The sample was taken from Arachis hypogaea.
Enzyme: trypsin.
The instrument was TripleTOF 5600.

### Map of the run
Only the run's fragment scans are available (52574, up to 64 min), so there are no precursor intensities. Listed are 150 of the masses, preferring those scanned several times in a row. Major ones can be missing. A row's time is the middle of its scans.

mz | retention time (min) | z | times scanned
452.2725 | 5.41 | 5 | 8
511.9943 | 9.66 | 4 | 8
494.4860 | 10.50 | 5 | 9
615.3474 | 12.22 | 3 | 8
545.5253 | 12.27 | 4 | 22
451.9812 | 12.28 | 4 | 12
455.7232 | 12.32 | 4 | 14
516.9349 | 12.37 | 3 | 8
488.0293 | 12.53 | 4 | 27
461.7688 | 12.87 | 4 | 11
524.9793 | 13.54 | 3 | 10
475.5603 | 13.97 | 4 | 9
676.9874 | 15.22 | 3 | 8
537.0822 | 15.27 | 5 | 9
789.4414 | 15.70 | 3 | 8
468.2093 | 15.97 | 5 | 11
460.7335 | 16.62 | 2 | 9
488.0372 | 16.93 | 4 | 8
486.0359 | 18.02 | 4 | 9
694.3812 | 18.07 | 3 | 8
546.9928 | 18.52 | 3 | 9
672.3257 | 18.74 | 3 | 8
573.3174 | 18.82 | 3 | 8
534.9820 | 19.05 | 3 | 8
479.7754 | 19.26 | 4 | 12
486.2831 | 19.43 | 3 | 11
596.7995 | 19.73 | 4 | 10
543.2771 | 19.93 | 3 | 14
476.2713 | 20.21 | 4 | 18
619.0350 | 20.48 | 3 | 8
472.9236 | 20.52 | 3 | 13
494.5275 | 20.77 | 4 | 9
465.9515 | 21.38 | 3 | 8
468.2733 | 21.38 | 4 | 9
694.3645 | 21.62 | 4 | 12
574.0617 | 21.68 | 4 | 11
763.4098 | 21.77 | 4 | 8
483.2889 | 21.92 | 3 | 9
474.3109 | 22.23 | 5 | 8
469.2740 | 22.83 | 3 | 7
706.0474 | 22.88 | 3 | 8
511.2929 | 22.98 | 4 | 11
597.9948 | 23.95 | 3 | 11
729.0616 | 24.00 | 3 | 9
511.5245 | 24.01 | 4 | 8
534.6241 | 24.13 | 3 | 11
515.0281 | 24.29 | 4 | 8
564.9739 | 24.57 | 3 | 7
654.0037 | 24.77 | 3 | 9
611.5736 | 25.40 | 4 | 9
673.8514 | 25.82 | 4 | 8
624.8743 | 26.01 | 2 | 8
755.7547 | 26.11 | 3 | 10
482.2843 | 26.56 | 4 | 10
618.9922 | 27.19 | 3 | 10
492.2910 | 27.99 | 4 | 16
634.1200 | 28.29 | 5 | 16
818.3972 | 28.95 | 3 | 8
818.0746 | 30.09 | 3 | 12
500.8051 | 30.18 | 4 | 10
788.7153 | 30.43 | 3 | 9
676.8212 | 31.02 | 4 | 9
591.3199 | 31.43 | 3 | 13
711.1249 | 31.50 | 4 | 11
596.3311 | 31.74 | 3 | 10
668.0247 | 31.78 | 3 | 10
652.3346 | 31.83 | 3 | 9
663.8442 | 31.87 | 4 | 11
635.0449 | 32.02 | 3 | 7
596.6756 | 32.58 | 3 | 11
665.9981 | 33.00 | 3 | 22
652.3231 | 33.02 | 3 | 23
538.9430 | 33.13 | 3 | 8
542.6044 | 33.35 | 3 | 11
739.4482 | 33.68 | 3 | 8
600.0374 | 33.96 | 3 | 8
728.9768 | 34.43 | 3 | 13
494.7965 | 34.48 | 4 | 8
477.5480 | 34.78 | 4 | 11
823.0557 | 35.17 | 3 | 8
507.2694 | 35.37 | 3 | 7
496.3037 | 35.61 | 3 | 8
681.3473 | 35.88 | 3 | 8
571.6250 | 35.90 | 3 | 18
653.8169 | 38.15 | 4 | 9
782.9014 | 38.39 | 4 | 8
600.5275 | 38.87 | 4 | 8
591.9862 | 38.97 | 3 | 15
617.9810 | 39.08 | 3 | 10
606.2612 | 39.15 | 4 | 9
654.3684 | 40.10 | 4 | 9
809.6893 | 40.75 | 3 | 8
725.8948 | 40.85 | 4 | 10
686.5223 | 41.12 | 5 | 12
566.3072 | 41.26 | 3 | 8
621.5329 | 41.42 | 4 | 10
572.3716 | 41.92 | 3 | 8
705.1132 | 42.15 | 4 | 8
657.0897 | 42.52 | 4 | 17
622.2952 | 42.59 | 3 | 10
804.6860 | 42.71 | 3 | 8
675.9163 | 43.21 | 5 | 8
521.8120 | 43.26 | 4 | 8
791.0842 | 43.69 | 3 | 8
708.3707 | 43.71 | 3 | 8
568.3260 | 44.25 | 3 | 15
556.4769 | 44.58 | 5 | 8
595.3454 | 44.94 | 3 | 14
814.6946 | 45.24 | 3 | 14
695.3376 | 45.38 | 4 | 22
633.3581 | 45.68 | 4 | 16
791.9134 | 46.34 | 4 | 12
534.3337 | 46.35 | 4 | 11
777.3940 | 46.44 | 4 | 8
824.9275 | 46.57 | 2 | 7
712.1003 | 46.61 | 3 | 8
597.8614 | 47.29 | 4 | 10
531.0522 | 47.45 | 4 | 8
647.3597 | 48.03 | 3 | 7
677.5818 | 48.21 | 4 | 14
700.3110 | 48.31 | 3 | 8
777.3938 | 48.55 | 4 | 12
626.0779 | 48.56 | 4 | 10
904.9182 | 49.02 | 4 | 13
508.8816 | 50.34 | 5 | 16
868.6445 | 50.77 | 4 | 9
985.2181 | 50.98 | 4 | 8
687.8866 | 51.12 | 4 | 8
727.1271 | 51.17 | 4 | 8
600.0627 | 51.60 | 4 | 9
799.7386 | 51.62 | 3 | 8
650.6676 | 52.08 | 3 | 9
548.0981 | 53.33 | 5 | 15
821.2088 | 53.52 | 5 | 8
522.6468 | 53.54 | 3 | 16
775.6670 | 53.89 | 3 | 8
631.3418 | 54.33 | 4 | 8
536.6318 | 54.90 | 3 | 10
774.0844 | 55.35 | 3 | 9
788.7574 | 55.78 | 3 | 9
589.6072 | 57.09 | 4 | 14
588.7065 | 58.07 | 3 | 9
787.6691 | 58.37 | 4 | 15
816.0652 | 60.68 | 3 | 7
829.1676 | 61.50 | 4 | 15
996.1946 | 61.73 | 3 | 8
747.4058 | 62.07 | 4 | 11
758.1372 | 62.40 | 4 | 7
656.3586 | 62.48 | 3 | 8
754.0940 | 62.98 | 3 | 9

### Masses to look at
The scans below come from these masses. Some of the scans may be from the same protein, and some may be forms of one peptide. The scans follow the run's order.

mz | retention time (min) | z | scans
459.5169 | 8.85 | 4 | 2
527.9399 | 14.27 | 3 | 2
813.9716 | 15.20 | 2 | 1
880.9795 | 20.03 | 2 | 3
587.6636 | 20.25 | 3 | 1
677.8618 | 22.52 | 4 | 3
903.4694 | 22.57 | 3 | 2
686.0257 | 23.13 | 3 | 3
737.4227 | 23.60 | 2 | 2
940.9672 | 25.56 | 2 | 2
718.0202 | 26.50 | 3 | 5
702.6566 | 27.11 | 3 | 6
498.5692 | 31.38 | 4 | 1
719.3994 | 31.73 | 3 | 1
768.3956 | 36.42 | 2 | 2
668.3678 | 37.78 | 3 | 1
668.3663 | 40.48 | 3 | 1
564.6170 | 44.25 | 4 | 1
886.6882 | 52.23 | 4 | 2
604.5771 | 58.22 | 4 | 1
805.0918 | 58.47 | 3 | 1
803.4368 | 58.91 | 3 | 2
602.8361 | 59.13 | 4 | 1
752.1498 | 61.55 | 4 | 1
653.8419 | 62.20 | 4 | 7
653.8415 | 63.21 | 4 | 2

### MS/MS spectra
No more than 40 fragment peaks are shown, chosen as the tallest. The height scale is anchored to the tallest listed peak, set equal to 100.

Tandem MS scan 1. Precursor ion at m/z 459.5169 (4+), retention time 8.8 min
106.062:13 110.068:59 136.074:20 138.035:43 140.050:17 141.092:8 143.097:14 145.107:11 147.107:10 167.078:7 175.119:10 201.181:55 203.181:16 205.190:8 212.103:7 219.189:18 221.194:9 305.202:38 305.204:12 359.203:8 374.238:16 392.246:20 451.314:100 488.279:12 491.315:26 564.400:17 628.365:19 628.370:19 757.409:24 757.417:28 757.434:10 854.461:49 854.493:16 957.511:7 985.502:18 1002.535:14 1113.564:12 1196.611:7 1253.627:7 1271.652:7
Sequence: (itraq8)-SVHEPMQTGLK(itraq8), 99%
Peak identities: 451.314 (y(1)), 564.400 (y(2)), 392.246 (b(1)), 491.315 (b(2)), 628.370 (b(3)), 757.417 (b(4)), 854.461 (b(5)), 985.502 (b(6)), 1113.564 (b(7)), 1271.652 (b(9)), 1196.611 (b(8)-H2O), 1253.627 (b(9)-H2O), 957.511 (a(6)), 110.068 (imm(H))

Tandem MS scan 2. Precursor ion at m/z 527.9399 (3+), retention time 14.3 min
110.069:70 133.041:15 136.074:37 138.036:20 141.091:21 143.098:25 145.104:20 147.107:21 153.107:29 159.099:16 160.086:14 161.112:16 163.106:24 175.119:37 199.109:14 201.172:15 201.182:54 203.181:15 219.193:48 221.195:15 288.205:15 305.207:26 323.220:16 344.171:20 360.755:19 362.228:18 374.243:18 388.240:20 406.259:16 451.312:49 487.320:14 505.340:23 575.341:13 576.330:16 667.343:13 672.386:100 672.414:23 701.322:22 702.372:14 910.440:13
Sequence: (itraq8)-TTC(cam)NEPTIWR, 99%
Peak identities: 175.119 (y(1)), 575.341 (y(4)), 672.386 (y(5)), 406.259 (b(1)), 667.343 (b(3)), 910.440 (b(5)), 344.171 (y(2)-NH3)

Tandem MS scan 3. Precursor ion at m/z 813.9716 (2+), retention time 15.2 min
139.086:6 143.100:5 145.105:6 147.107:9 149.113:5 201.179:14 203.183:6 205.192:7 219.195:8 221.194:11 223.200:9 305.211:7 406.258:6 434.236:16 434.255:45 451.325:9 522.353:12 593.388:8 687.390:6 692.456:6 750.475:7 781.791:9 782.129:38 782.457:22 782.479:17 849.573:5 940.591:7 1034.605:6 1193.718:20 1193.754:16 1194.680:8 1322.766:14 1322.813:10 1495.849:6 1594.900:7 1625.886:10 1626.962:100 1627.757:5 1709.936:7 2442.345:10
Sequence: (itraq8)-EPGVTFVAAK(itraq8), 99%
Peak identities: 451.325 (y(1)), 522.353 (y(2)), 593.388 (y(3)), 692.456 (y(4)), 940.591 (y(6)), 1193.718 (y(9)), 434.255 (b(1)), 687.390 (b(4)), 406.258 (a(1)), 1626.962 (precursor), 305.211 (whole tag)

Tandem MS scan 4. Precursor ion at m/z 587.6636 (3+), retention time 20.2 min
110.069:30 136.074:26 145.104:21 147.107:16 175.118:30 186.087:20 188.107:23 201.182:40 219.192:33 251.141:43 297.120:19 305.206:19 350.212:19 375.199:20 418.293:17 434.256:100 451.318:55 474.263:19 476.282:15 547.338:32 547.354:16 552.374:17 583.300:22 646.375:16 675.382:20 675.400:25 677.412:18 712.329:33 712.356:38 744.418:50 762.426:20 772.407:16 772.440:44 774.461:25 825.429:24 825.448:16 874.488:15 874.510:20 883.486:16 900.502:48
Sequence: (itraq8)-ELQSVQGQLVAER, 99%
Peak identities: 175.118 (y(1)), 375.199 (y(3)), 474.263 (y(4)), 772.440 (y(7)), 900.502 (y(8)), 434.256 (b(1)), 547.338 (b(2)), 675.400 (b(3)), 762.426 (b(4)), 744.418 (b(4)-H2O)

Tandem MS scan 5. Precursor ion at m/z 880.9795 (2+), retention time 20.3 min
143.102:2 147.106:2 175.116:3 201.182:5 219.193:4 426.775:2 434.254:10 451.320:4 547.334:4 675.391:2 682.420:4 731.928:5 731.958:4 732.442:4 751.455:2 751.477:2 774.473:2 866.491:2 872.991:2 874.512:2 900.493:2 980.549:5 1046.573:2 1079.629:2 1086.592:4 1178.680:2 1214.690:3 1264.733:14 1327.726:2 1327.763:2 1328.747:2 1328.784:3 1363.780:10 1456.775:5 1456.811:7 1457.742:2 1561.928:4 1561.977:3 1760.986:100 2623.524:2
Same neutral mass as scan 4, at another charge and at about the same time. The peaks in common include scan 4's b(1), b(2), b(3), y(1) and y(8).
Sequence: (itraq8)-ELQSVQGQLVAER, 90%
Peak identities: 175.116 (y(1)), 900.493 (y(8)), 1086.592 (y(10)), 1327.726 (y(12)), 434.254 (b(1)), 547.334 (b(2)), 675.391 (b(3)), 1046.573 (b(7))

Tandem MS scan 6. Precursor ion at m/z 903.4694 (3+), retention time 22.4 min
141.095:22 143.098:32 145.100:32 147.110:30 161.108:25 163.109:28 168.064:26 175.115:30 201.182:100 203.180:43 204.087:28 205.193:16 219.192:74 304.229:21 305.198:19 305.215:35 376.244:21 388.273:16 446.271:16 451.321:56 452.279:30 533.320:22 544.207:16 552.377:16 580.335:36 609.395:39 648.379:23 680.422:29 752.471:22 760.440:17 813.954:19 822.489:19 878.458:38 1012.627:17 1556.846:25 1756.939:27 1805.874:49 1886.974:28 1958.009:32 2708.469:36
Sequence: (itraq8)-FQK(itraq8)PGEMEAEMAAAGTK(itraq8), 99%
Peak identities: 451.321 (y(1)), 552.377 (y(2)), 609.395 (y(3)), 305.198 (y(3)²⁺), 680.422 (y(4)), 822.489 (y(6)), 452.279 (b(1)), 580.335 (b(2)), 1012.627 (b(3)), 648.379 (b(6)²⁺), 813.954 (b(9)²⁺), 878.458 (b(10)²⁺), 1886.974 (b(11)), 1958.009 (b(12)), 544.207 (internal PGEME), 305.215 (whole tag)

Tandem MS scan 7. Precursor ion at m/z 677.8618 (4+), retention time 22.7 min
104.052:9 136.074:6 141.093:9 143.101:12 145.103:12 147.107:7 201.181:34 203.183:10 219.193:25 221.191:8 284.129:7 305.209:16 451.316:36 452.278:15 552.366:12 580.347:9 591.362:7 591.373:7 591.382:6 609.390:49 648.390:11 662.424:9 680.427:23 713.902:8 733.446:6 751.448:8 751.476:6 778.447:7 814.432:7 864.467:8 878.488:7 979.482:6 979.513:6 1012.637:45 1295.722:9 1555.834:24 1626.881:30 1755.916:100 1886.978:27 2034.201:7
The same neutral mass as scan 6, at another charge and at about the same time. The peaks in common include that scan's b(2), b(3), b(6)²⁺, b(11), y(1), y(2), y(3) and y(4).
Sequence: (itraq8)-FQK(itraq8)PGEMEAEMAAAGTK(itraq8), 99%
Peak identities: 451.316 (y(1)), 552.366 (y(2)), 609.390 (y(3)), 680.427 (y(4)), 751.448 (y(5)), 452.278 (b(1)), 580.347 (b(2)), 1012.637 (b(3)), 648.390 (b(6)²⁺), 713.902 (b(7)²⁺), 1555.834 (b(8)), 1626.881 (b(9)), 1755.916 (b(10)), 1886.978 (b(11)), 979.513 (b(12)²⁺), 591.373 (y(3)-H2O), 662.424 (y(4)-H2O), 733.446 (y(5)-H2O), 104.052 (imm(M))

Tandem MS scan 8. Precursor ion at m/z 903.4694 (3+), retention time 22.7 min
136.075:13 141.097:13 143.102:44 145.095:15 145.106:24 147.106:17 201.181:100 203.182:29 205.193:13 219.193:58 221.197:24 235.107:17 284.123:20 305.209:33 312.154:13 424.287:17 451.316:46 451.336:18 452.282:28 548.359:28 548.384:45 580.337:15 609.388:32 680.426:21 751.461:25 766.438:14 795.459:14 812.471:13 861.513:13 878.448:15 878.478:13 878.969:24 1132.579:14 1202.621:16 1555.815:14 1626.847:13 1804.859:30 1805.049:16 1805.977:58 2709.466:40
The same precursor as scan 6 and at about the same time. Shared peaks include that scan's b(1), b(2), b(10)²⁺, y(1), y(3) and y(4).
Sequence: (itraq8)-FQK(itraq8)PGEMEAEMAAAGTK(itraq8), 99%
Peak identities: 451.316 (y(1)), 609.388 (y(3)), 680.426 (y(4)), 751.461 (y(5)), 452.282 (b(1)), 580.337 (b(2)), 1555.815 (b(8)), 1626.847 (b(9)), 878.478 (b(10)²⁺), 424.287 (a(1)), 284.123 (internal PGE)

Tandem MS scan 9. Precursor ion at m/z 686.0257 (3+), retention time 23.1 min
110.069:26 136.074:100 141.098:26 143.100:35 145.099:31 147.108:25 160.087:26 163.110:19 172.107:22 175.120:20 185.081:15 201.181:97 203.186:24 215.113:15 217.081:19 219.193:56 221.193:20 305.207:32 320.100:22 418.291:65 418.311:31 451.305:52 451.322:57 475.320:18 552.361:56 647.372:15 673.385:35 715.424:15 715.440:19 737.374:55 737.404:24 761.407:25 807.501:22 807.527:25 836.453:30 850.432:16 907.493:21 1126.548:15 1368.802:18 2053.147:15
Sequence: (itraq8)-IGM(ox)DVAASEFYTK(itraq8), 99%
Peak identities: 451.322 (y(1)), 552.361 (y(2)), 715.424 (y(3)), 418.291 (b(1)), 475.320 (b(2)), 737.374 (b(4)), 836.453 (b(5)), 907.493 (b(6)), 673.385 (b(4)-CH4SO), 136.074 (imm(Y))

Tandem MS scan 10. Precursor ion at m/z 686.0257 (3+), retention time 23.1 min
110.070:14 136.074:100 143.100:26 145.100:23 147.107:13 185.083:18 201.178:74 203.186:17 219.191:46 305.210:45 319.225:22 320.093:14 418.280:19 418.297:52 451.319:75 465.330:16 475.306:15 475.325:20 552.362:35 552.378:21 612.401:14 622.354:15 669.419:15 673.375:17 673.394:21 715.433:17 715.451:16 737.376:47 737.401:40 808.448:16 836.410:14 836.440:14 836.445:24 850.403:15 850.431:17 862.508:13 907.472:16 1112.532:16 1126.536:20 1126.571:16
The same precursor as scan 9 and at about the same time. Shared peaks include scan 9's b(1), b(2), b(4), b(5), b(6), y(1), y(2) and y(3).
Sequence: (itraq8)-IGM(ox)DVAASEFYTK(itraq8), 99%
Peak identities: 451.319 (y(1)), 552.362 (y(2)), 715.433 (y(3)), 862.508 (y(4)), 418.297 (b(1)), 475.325 (b(2)), 622.354 (b(3)), 737.376 (b(4)), 836.445 (b(5)), 907.472 (b(6)), 320.093 (internal GM(ox)D), 136.074 (imm(Y))

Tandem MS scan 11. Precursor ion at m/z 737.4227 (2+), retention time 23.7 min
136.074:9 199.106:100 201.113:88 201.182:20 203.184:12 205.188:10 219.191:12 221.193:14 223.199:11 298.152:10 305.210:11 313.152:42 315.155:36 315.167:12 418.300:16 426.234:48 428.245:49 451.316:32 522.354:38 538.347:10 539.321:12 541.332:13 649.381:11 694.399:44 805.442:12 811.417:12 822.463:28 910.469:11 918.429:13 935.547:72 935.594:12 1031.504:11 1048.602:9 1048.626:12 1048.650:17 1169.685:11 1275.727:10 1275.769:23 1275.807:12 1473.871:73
Sequence: (itraq8)-LAELYEK(itraq8), 50%
Peak identities: 451.316 (y(1)), 418.300 (b(1)), 1473.871 (precursor), 136.074 (imm(Y))

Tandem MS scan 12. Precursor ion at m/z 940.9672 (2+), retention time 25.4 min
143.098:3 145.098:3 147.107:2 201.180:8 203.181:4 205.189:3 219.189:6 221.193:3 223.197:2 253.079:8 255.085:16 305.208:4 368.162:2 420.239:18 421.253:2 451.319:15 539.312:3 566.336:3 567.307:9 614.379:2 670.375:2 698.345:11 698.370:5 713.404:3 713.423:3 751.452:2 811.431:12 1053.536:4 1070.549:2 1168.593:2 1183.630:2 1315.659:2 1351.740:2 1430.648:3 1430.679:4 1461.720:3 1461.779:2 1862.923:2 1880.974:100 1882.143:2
Sequence: (itraq8)-DFMIQGGDFDK(itraq8), 99%
Peak identities: 451.319 (y(1)), 566.336 (y(2)), 713.404 (y(3)), 1070.549 (y(7)), 1183.630 (y(8)), 1461.720 (y(10)), 420.239 (b(1)), 567.307 (b(2)), 698.345 (b(3)), 811.431 (b(4)), 1053.536 (b(7)), 1430.648 (b(10)), 539.312 (a(2)), 1880.974 (precursor)

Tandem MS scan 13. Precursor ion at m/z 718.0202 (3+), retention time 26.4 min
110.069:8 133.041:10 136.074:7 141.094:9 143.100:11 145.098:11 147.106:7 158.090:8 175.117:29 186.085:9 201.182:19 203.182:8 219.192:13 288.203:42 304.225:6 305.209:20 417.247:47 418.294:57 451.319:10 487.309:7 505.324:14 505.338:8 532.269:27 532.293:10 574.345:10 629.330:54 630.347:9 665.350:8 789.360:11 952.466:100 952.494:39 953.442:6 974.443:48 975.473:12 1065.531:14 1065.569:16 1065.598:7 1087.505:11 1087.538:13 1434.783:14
Sequence: (itraq8)-ISC(cam)TADIIGQC(cam)PN(deam)ELR, 99%
Peak identities: 175.117 (y(1)), 288.203 (y(2)), 417.247 (y(3)), 532.269 (y(4)), 629.330 (y(5)), 789.360 (y(6)), 974.443 (y(8)), 1087.505 (y(9)), 418.294 (b(1)), 505.324 (b(2)), 665.350 (b(3)), 952.466 (b(6)), 1065.569 (b(7)), 158.090 (y(1)-NH3), 487.309 (b(2)-H2O), 186.085 (internal GQ), 133.041 (imm(C(cam))), 305.209 (whole tag)

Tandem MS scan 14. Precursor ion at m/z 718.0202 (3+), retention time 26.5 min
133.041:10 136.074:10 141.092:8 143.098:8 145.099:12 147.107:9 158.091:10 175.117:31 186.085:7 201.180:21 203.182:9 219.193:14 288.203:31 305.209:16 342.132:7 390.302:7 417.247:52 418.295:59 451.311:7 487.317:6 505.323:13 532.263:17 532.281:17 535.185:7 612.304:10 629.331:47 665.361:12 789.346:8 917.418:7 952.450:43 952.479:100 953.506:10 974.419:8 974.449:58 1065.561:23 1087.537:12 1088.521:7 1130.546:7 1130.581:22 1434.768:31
Same precursor as scan 13 and at about the same time. Shared peaks include scan 13's b(7), y(1), y(2), y(3), y(4), y(5), y(6) and y(8).
Sequence: (itraq8)-ISC(cam)TADIIGQC(cam)PN(deam)ELR, 99%
Peak identities: 175.117 (y(1)), 288.203 (y(2)), 417.247 (y(3)), 532.281 (y(4)), 629.331 (y(5)), 789.346 (y(6)), 917.418 (y(7)), 974.449 (y(8)), 1087.537 (y(9)), 418.295 (b(1)), 505.323 (b(2)), 665.361 (b(3)), 952.479 (b(6)), 1065.561 (b(7)), 158.091 (y(1)-NH3), 612.304 (y(5)-NH3), 487.317 (b(2)-H2O), 390.302 (a(1)), 342.132 (internal PN(deam)E)

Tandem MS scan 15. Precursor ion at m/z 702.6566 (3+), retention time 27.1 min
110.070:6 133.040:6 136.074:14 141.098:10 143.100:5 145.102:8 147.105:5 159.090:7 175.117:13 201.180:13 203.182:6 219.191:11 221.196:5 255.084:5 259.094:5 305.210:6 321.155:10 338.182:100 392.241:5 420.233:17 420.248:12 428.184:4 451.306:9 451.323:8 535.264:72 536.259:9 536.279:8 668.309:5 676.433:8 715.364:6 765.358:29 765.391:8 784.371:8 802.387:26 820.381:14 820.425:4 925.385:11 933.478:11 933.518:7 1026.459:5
Sequence: (itraq8)-DDPTSLFTC(cam)PAGSN(deam)YR, 99%
Peak identities: 175.117 (y(1)), 338.182 (y(2)), 668.309 (y(6)), 765.358 (y(7)), 925.385 (y(8)), 420.233 (b(1)), 535.264 (b(2)), 933.478 (b(6)), 321.155 (y(2)-NH3), 715.364 (b(4)-H2O), 802.387 (b(5)-H2O), 392.241 (a(1)), 136.074 (imm(Y)), 305.210 (whole tag)

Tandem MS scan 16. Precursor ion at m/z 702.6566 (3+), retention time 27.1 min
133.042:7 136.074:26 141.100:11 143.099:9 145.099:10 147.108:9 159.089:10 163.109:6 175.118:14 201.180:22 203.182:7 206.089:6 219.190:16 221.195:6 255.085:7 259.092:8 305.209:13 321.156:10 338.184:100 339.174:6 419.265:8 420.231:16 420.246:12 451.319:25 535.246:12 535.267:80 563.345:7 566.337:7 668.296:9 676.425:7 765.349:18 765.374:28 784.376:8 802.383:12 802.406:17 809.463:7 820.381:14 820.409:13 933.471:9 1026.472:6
The same precursor as scan 15 and at about the same time. Shared peaks include that scan's b(2), b(6), y(1), y(2), y(6) and y(7).
Sequence: (itraq8)-DDPTSLFTC(cam)PAGSN(deam)YR, 99%
Peak identities: 175.118 (y(1)), 338.184 (y(2)), 668.296 (y(6)), 765.349 (y(7)), 420.246 (b(1)), 535.267 (b(2)), 820.409 (b(5)), 933.471 (b(6)), 321.156 (y(2)-NH3), 802.383 (b(5)-H2O), 133.042 (imm(C(cam))), 136.074 (imm(Y)), 305.209 (whole tag)

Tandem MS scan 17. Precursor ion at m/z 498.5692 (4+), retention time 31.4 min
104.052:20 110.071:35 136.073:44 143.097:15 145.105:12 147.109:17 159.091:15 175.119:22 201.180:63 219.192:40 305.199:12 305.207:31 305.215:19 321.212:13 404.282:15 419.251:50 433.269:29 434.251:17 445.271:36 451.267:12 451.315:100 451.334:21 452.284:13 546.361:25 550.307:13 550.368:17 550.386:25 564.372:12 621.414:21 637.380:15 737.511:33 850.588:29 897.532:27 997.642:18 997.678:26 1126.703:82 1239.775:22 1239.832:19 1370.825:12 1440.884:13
Sequence: (itraq8)-K(itraq8)LFEIMAVK(itraq8), 99%
Peak identities: 451.315 (y(1)), 550.386 (y(2)), 621.414 (y(3)), 433.269 (y(5)²⁺), 737.511 (b(1)), 850.588 (b(2)), 997.678 (b(3)), 1126.703 (b(4)), 1239.775 (b(5)), 1370.825 (b(6)), 104.052 (imm(M))

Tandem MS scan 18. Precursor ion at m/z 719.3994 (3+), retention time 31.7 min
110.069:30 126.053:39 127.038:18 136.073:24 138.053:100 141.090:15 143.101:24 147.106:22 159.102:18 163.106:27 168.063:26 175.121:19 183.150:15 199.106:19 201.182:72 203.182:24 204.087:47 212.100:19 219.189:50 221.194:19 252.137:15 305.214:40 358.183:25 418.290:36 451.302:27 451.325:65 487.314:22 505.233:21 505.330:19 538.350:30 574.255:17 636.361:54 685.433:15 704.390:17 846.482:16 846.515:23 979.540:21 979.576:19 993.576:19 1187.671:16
Sequence: (itraq8)-ISMPIM(ox)IAPTAMQK(itraq8), 80%; or (itraq8)-ISMPIMIAPTAM(ox)QK(itraq8), 5%
Localization is not certain.
Peak identities under the best match: 451.325 (y(1)), 979.540 (y(6)), 418.290 (b(1)), 505.330 (b(2)), 636.361 (b(3)), 846.515 (b(5)), 487.314 (b(2)-H2O), 305.214 (whole tag)

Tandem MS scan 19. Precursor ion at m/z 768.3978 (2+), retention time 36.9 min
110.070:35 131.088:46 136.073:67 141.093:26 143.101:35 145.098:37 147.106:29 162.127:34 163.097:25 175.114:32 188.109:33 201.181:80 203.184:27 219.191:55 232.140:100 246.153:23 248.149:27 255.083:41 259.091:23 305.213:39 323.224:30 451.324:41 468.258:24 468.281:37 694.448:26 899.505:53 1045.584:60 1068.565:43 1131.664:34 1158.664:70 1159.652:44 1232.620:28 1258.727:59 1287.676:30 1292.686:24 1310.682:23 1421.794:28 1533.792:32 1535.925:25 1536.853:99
Sequence: (itraq8)-YLLAFGGYN(deam)GR, 30%
Peak identities: 232.140 (y(2)), 1068.565 (y(10)), 468.281 (b(1)), 694.448 (b(3)), 1287.676 (b(9)-NH3), 136.073 (imm(Y)), 305.213 (whole tag)

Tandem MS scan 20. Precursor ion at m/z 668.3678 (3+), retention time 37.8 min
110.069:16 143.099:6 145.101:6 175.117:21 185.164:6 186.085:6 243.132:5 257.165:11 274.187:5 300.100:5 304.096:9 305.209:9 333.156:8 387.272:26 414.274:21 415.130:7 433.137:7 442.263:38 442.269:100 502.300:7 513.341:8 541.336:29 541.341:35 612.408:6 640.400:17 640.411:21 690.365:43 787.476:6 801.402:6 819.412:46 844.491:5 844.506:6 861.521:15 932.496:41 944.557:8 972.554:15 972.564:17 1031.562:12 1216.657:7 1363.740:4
Sequence: (itraq8)-HVVFGQVLEGMDIVR, 99%
Peak identities: 175.117 (y(1)), 274.187 (y(2)), 387.272 (y(3)), 502.300 (y(4)), 690.365 (y(6)), 819.412 (y(7)), 932.496 (y(8)), 1031.562 (y(9)), 1216.657 (y(11)), 442.269 (b(1)), 541.341 (b(2)), 640.411 (b(3)), 787.476 (b(4)), 844.491 (b(5)), 972.554 (b(6)), 257.165 (y(2)-NH3), 801.402 (y(7)-H2O), 414.274 (a(1)), 513.341 (a(2)), 612.408 (a(3)), 304.096 (internal GMD), 333.156 (internal FGQ), 433.137 (internal EGMD), 110.069 (imm(H))

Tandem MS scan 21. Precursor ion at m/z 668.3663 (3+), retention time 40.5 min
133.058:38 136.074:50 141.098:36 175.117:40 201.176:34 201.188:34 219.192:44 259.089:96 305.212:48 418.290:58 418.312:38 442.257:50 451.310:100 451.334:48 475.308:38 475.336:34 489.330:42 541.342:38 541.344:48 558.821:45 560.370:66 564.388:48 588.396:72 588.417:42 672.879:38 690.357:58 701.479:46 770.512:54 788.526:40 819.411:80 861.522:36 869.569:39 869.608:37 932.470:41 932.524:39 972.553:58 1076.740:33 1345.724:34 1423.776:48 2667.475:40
The same precursor as scan 20, but 3 min later. Shared peaks include that scan's b(2), b(6), y(1), y(6) and y(7).
Sequence: (itraq8)-HVVFGQVLEGMDIVR, 90%
Peak identities: 175.117 (y(1)), 690.357 (y(6)), 819.411 (y(7)), 932.470 (y(8)), 541.342 (b(2)), 972.553 (b(6)), 305.212 (whole tag)

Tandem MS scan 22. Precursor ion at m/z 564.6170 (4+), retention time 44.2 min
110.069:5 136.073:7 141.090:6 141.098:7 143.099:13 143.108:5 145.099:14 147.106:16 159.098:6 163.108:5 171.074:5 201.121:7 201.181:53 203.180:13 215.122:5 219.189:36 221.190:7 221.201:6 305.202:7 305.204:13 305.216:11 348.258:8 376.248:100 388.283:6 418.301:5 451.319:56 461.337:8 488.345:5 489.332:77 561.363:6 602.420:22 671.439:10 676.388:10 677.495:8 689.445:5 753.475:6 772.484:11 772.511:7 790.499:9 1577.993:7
Sequence: (itraq8)-AILSTIK(itraq8)QDLLK(itraq8), 99%
Peak identities: 451.319 (y(1)), 677.495 (y(3)), 376.248 (b(1)), 489.332 (b(2)), 602.420 (b(3)), 689.445 (b(4)), 790.499 (b(5)), 671.439 (b(4)-H2O), 772.484 (b(5)-H2O), 348.258 (a(1)), 461.337 (a(2)), 561.363 (internal K(itraq8)Q)

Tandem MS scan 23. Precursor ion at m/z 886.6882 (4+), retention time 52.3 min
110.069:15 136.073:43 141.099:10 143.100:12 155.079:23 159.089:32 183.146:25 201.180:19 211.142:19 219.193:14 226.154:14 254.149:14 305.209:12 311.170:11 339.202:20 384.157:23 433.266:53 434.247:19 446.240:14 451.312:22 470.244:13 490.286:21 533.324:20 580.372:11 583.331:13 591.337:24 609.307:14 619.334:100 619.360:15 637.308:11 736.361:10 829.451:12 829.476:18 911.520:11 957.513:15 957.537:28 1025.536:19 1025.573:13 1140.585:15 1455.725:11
Sequence: (itraq8)-QGEPLQPGVGYYVWPLWEDNGGLTLGHTR, 90%
Peak identities: 470.244 (y(4)), 583.331 (y(5)), 911.520 (y(9)), 1025.536 (y(10)), 1140.585 (y(11)), 1455.725 (y(13)), 433.266 (b(1)), 490.286 (b(2)), 619.334 (b(3)), 829.476 (b(5)), 957.537 (b(6)), 591.337 (a(3)), 211.142 (internal PL), 254.149 (internal PGV), 311.170 (internal PGVG), 339.202 (internal PLQ), 384.157 (internal GYY), 110.069 (imm(H)), 136.073 (imm(Y))

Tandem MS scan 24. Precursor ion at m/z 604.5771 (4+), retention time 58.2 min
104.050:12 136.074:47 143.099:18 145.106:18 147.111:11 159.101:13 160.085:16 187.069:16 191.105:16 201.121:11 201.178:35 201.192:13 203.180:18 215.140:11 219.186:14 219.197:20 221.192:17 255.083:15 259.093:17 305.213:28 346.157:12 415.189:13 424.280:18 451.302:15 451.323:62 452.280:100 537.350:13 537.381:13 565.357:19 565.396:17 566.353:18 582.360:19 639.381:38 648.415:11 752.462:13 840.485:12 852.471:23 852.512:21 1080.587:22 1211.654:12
Sequence: (itraq8)-FITGELDMVYTSLGMK(itraq8) at M+2, 99%
Peak identities: 451.323 (y(1)), 582.360 (y(2)), 639.381 (y(3)), 752.462 (y(4)), 452.280 (b(1)), 565.357 (b(2)), 852.471 (b(5)), 1080.587 (b(7)), 648.415 (b(3)-H2O), 424.280 (a(1)), 187.069 (internal GE), 215.140 (internal IT), 136.074 (imm(Y)), 305.213 (whole tag)

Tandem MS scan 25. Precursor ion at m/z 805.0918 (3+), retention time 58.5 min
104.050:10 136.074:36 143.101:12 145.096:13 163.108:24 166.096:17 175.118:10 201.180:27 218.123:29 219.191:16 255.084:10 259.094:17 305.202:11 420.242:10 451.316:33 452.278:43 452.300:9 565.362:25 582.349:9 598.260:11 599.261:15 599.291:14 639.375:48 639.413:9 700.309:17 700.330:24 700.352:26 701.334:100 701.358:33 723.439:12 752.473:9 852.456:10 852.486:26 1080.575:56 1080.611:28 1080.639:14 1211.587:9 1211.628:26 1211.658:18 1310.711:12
Sequence: (itraq8)-FITGELDMVYTSLGMK(itraq8), 99%
Peak identities: 451.316 (y(1)), 582.349 (y(2)), 639.375 (y(3)), 752.473 (y(4)), 452.278 (b(1)), 565.362 (b(2)), 723.439 (b(4)), 852.486 (b(5)), 1080.575 (b(7)), 1211.628 (b(8)), 1310.711 (b(9)), 104.050 (imm(M)), 136.074 (imm(Y))

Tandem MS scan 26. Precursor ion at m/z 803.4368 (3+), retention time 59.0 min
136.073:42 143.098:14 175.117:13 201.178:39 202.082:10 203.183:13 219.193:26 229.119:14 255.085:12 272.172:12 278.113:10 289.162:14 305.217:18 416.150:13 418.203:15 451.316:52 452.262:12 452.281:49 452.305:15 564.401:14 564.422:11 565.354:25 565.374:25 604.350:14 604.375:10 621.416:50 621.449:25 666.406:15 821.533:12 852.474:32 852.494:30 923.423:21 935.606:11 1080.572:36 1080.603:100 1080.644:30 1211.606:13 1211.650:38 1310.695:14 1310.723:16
Sequence: (itraq8)-FITGELDMVYNSLGLK(itraq8), 99%
Peak identities: 451.316 (y(1)), 564.401 (y(2)), 621.416 (y(3)), 821.533 (y(5)), 452.281 (b(1)), 565.374 (b(2)), 666.406 (b(3)), 852.474 (b(5)), 1080.603 (b(7)), 1211.650 (b(8)), 1310.695 (b(9)), 1080.644 (y(7)-H2O), 1310.723 (y(9)-H2O), 202.082 (internal NS), 229.119 (internal LD), 278.113 (internal YN), 136.073 (imm(Y))

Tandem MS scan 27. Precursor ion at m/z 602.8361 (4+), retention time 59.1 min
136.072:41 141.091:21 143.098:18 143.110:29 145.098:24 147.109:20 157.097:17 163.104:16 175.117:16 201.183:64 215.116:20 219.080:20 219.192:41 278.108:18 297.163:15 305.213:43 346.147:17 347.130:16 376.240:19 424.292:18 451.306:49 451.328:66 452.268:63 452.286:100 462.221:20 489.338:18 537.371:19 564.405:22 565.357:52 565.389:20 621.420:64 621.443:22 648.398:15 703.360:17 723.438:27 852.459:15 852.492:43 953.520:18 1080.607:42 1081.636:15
The same neutral mass as scan 26, in a different charge state and at about the same time. The peaks in common include that scan's b(1), b(5), b(7), y(1), y(2) and y(3).
Sequence: (itraq8)-FITGELDMVYNSLGLK(itraq8), 90%
Peak identities: 451.328 (y(1)), 564.405 (y(2)), 621.420 (y(3)), 452.286 (b(1)), 565.357 (b(2)), 723.438 (b(4)), 852.492 (b(5)), 1080.607 (b(7)), 1081.636 (y(7)-NH3), 648.398 (b(3)-H2O), 424.292 (a(1)), 537.371 (a(2)), 346.147 (internal DMV), 305.213 (whole tag)

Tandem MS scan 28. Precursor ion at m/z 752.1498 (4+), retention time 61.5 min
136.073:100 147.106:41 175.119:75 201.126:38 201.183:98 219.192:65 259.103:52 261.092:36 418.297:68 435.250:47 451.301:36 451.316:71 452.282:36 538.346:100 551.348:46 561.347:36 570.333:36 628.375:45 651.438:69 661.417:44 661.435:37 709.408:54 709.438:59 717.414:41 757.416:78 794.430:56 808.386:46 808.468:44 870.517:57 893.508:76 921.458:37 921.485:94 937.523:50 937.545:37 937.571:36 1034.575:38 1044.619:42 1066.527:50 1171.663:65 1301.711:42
Sequence: (itraq8)-AGQSC(cam)LIIEDLVTSGTSVLETAAPLR, 90%
Peak identities: 175.119 (y(1)), 628.375 (y(6)), 757.416 (y(7)), 870.517 (y(8)), 1301.711 (y(13)), 808.386 (b(5)), 921.485 (b(6)), 1034.575 (b(7)), 570.333 (y(11)-H2O²⁺)

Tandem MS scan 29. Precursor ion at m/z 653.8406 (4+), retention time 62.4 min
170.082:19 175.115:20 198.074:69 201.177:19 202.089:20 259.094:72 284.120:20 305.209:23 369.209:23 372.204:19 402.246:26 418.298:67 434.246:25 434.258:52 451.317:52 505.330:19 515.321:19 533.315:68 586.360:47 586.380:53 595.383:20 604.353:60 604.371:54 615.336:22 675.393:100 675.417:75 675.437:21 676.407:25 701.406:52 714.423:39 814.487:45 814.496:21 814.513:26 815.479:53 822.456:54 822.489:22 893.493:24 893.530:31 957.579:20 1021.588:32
Sequence: (itraq8)-EVAAFAQFGSDLDAATQALLNR, 99%
Peak identities: 175.115 (y(1)), 402.246 (y(3)), 515.321 (y(4)), 586.360 (y(5)), 714.423 (y(6)), 815.479 (y(7)), 434.258 (b(1)), 533.315 (b(2)), 604.353 (b(3)), 675.393 (b(4)), 822.456 (b(5)), 893.493 (b(6)), 505.330 (a(2)), 305.209 (whole tag)

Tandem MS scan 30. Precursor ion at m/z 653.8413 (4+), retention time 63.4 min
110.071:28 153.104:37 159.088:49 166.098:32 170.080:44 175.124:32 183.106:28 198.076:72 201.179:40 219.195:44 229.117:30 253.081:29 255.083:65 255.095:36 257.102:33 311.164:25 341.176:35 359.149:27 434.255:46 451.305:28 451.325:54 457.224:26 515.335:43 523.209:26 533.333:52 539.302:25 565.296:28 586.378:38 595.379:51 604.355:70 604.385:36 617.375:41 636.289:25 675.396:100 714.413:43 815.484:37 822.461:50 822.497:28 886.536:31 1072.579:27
Same precursor as scan 29. Recurring here: scan 29's b(1), b(3), b(4), b(5), y(6) and y(7).
Sequence: (itraq8)-EVAAFAQFGSDLDAATQALLNR, 90%
Peak identities: 515.335 (y(4)), 586.378 (y(5)), 714.413 (y(6)), 815.484 (y(7)), 1072.579 (y(10)), 434.255 (b(1)), 533.333 (b(2)), 604.355 (b(3)), 675.396 (b(4)), 822.461 (b(5))

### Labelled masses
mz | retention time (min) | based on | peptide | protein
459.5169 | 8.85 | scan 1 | (itraq8)-SVHEPMQTGLK(itraq8) | atp1
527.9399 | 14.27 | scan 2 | (itraq8)-TTC(cam)NEPTIWR | Uncharacterized protein (A0A445D4P4)
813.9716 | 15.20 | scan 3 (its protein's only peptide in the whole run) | (itraq8)-EPGVTFVAAK(itraq8) | Aspartic proteinase (A0A444ZCR5) (rests on one peptide)
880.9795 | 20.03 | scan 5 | (itraq8)-ELQSVQGQLVAER | Acyl-CoA-binding domain-containing protein (A0A444XRI9)
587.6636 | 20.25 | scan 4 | (itraq8)-ELQSVQGQLVAER | Acyl-CoA-binding domain-containing protein (A0A444XRI9)
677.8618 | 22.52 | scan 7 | (itraq8)-FQK(itraq8)PGEMEAEMAAAGTK(itraq8) | soluble epoxide hydrolase (A0A444YJW9)
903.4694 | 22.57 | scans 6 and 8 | (itraq8)-FQK(itraq8)PGEMEAEMAAAGTK(itraq8) | soluble epoxide hydrolase (A0A444YJW9)
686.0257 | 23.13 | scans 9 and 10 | (itraq8)-IGM(ox)DVAASEFYTK(itraq8) | phosphopyruvate hydratase (A0A444X7E6)
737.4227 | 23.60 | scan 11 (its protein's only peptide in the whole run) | (itraq8)-LAELYEK(itraq8) (uncertain) | ABC transporter domain-containing protein (A0A445AU38), if the peptide is right (rests on one peptide)
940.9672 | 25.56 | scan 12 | (itraq8)-DFMIQGGDFDK(itraq8) | peptidylprolyl isomerase (A0A445BDL3)
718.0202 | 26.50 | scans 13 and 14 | (itraq8)-ISC(cam)TADIIGQC(cam)PN(deam)ELR | Thaumatin-like protein (A0A445D6U0)
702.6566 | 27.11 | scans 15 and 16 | (itraq8)-DDPTSLFTC(cam)PAGSN(deam)YR | Thaumatin-like protein (A0A445D6U0)
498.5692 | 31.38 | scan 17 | (itraq8)-K(itraq8)LFEIMAVK(itraq8) | Uridine 5'-monophosphate synthase (A0A444ZLZ9)
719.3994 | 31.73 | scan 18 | (itraq8)-ISMPIM(ox)IAPTAMQK(itraq8) (site uncertain) | (S)-2-hydroxy-acid oxidase (A0A445CHH2)
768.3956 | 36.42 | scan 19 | (itraq8)-YLLAFGGYN(deam)GR (only a guess) | Acyl-CoA-binding domain-containing protein (A0A444XRI9), if the peptide is right
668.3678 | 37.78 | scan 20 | (itraq8)-HVVFGQVLEGMDIVR | peptidylprolyl isomerase (A0A445BDL3)
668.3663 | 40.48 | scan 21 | (itraq8)-HVVFGQVLEGMDIVR | peptidylprolyl isomerase (A0A445BDL3)
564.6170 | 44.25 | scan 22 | (itraq8)-AILSTIK(itraq8)QDLLK(itraq8) | atp1
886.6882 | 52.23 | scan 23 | (itraq8)-QGEPLQPGVGYYVWPLWEDNGGLTLGHTR | Uncharacterized protein (A0A445D4P4)
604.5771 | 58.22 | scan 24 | (itraq8)-FITGELDMVYTSLGMK(itraq8) at M+2 | soluble epoxide hydrolase (A0A444YJW9)
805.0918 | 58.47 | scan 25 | (itraq8)-FITGELDMVYTSLGMK(itraq8) | soluble epoxide hydrolase (A0A444YJW9)
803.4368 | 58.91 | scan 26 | (itraq8)-FITGELDMVYNSLGLK(itraq8) | a variant or close relative of soluble epoxide hydrolase (A0A444YJW9)
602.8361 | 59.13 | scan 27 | (itraq8)-FITGELDMVYNSLGLK(itraq8) | a variant or close relative of soluble epoxide hydrolase (A0A444YJW9)
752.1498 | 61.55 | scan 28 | (itraq8)-AGQSC(cam)LIIEDLVTSGTSVLETAAPLR | Uridine 5'-monophosphate synthase (A0A444ZLZ9)
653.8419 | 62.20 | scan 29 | (itraq8)-EVAAFAQFGSDLDAATQALLNR | atp1
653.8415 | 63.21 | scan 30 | (itraq8)-EVAAFAQFGSDLDAATQALLNR | atp1

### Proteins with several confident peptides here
- Scans 1, 22, 29 and 30: 3 peptides of ATP synthase subunit alpha (atp1, A0A8F2YUP9). These scans cover residues 143-153, 402-423 and 470-481 of its 507 residues.
- Scans 2 and 23: 2 peptides of Uncharacterized protein (Ahy_A05g023646, A0A445D4P4). These scans cover residues 34-62 and 105-114 of its 210 residues.
- Scans 6, 7, 8, 24, 25, 26 and 27: 3 peptides of soluble epoxide hydrolase (Ahy_B06g080999, A0A444YJW9) or of its close relatives.
- Scans 12, 20 and 21: 2 peptides of peptidylprolyl isomerase (Ahy_A09g041695, A0A445BDL3). These scans cover residues 615-625 and 682-696 of its 967 residues.
- Scans 13, 14, 15 and 16: 2 peptides of Thaumatin-like protein (Ahy_A05g024607, A0A445D6U0). These scans cover residues 143-158 and 206-221 of its 243 residues.
- Scans 17 and 28: 2 peptides of Uridine 5'-monophosphate synthase (Ahy_B04g071909, A0A444ZLZ9). These scans cover residues 155-180 and 279-287 of its 521 residues.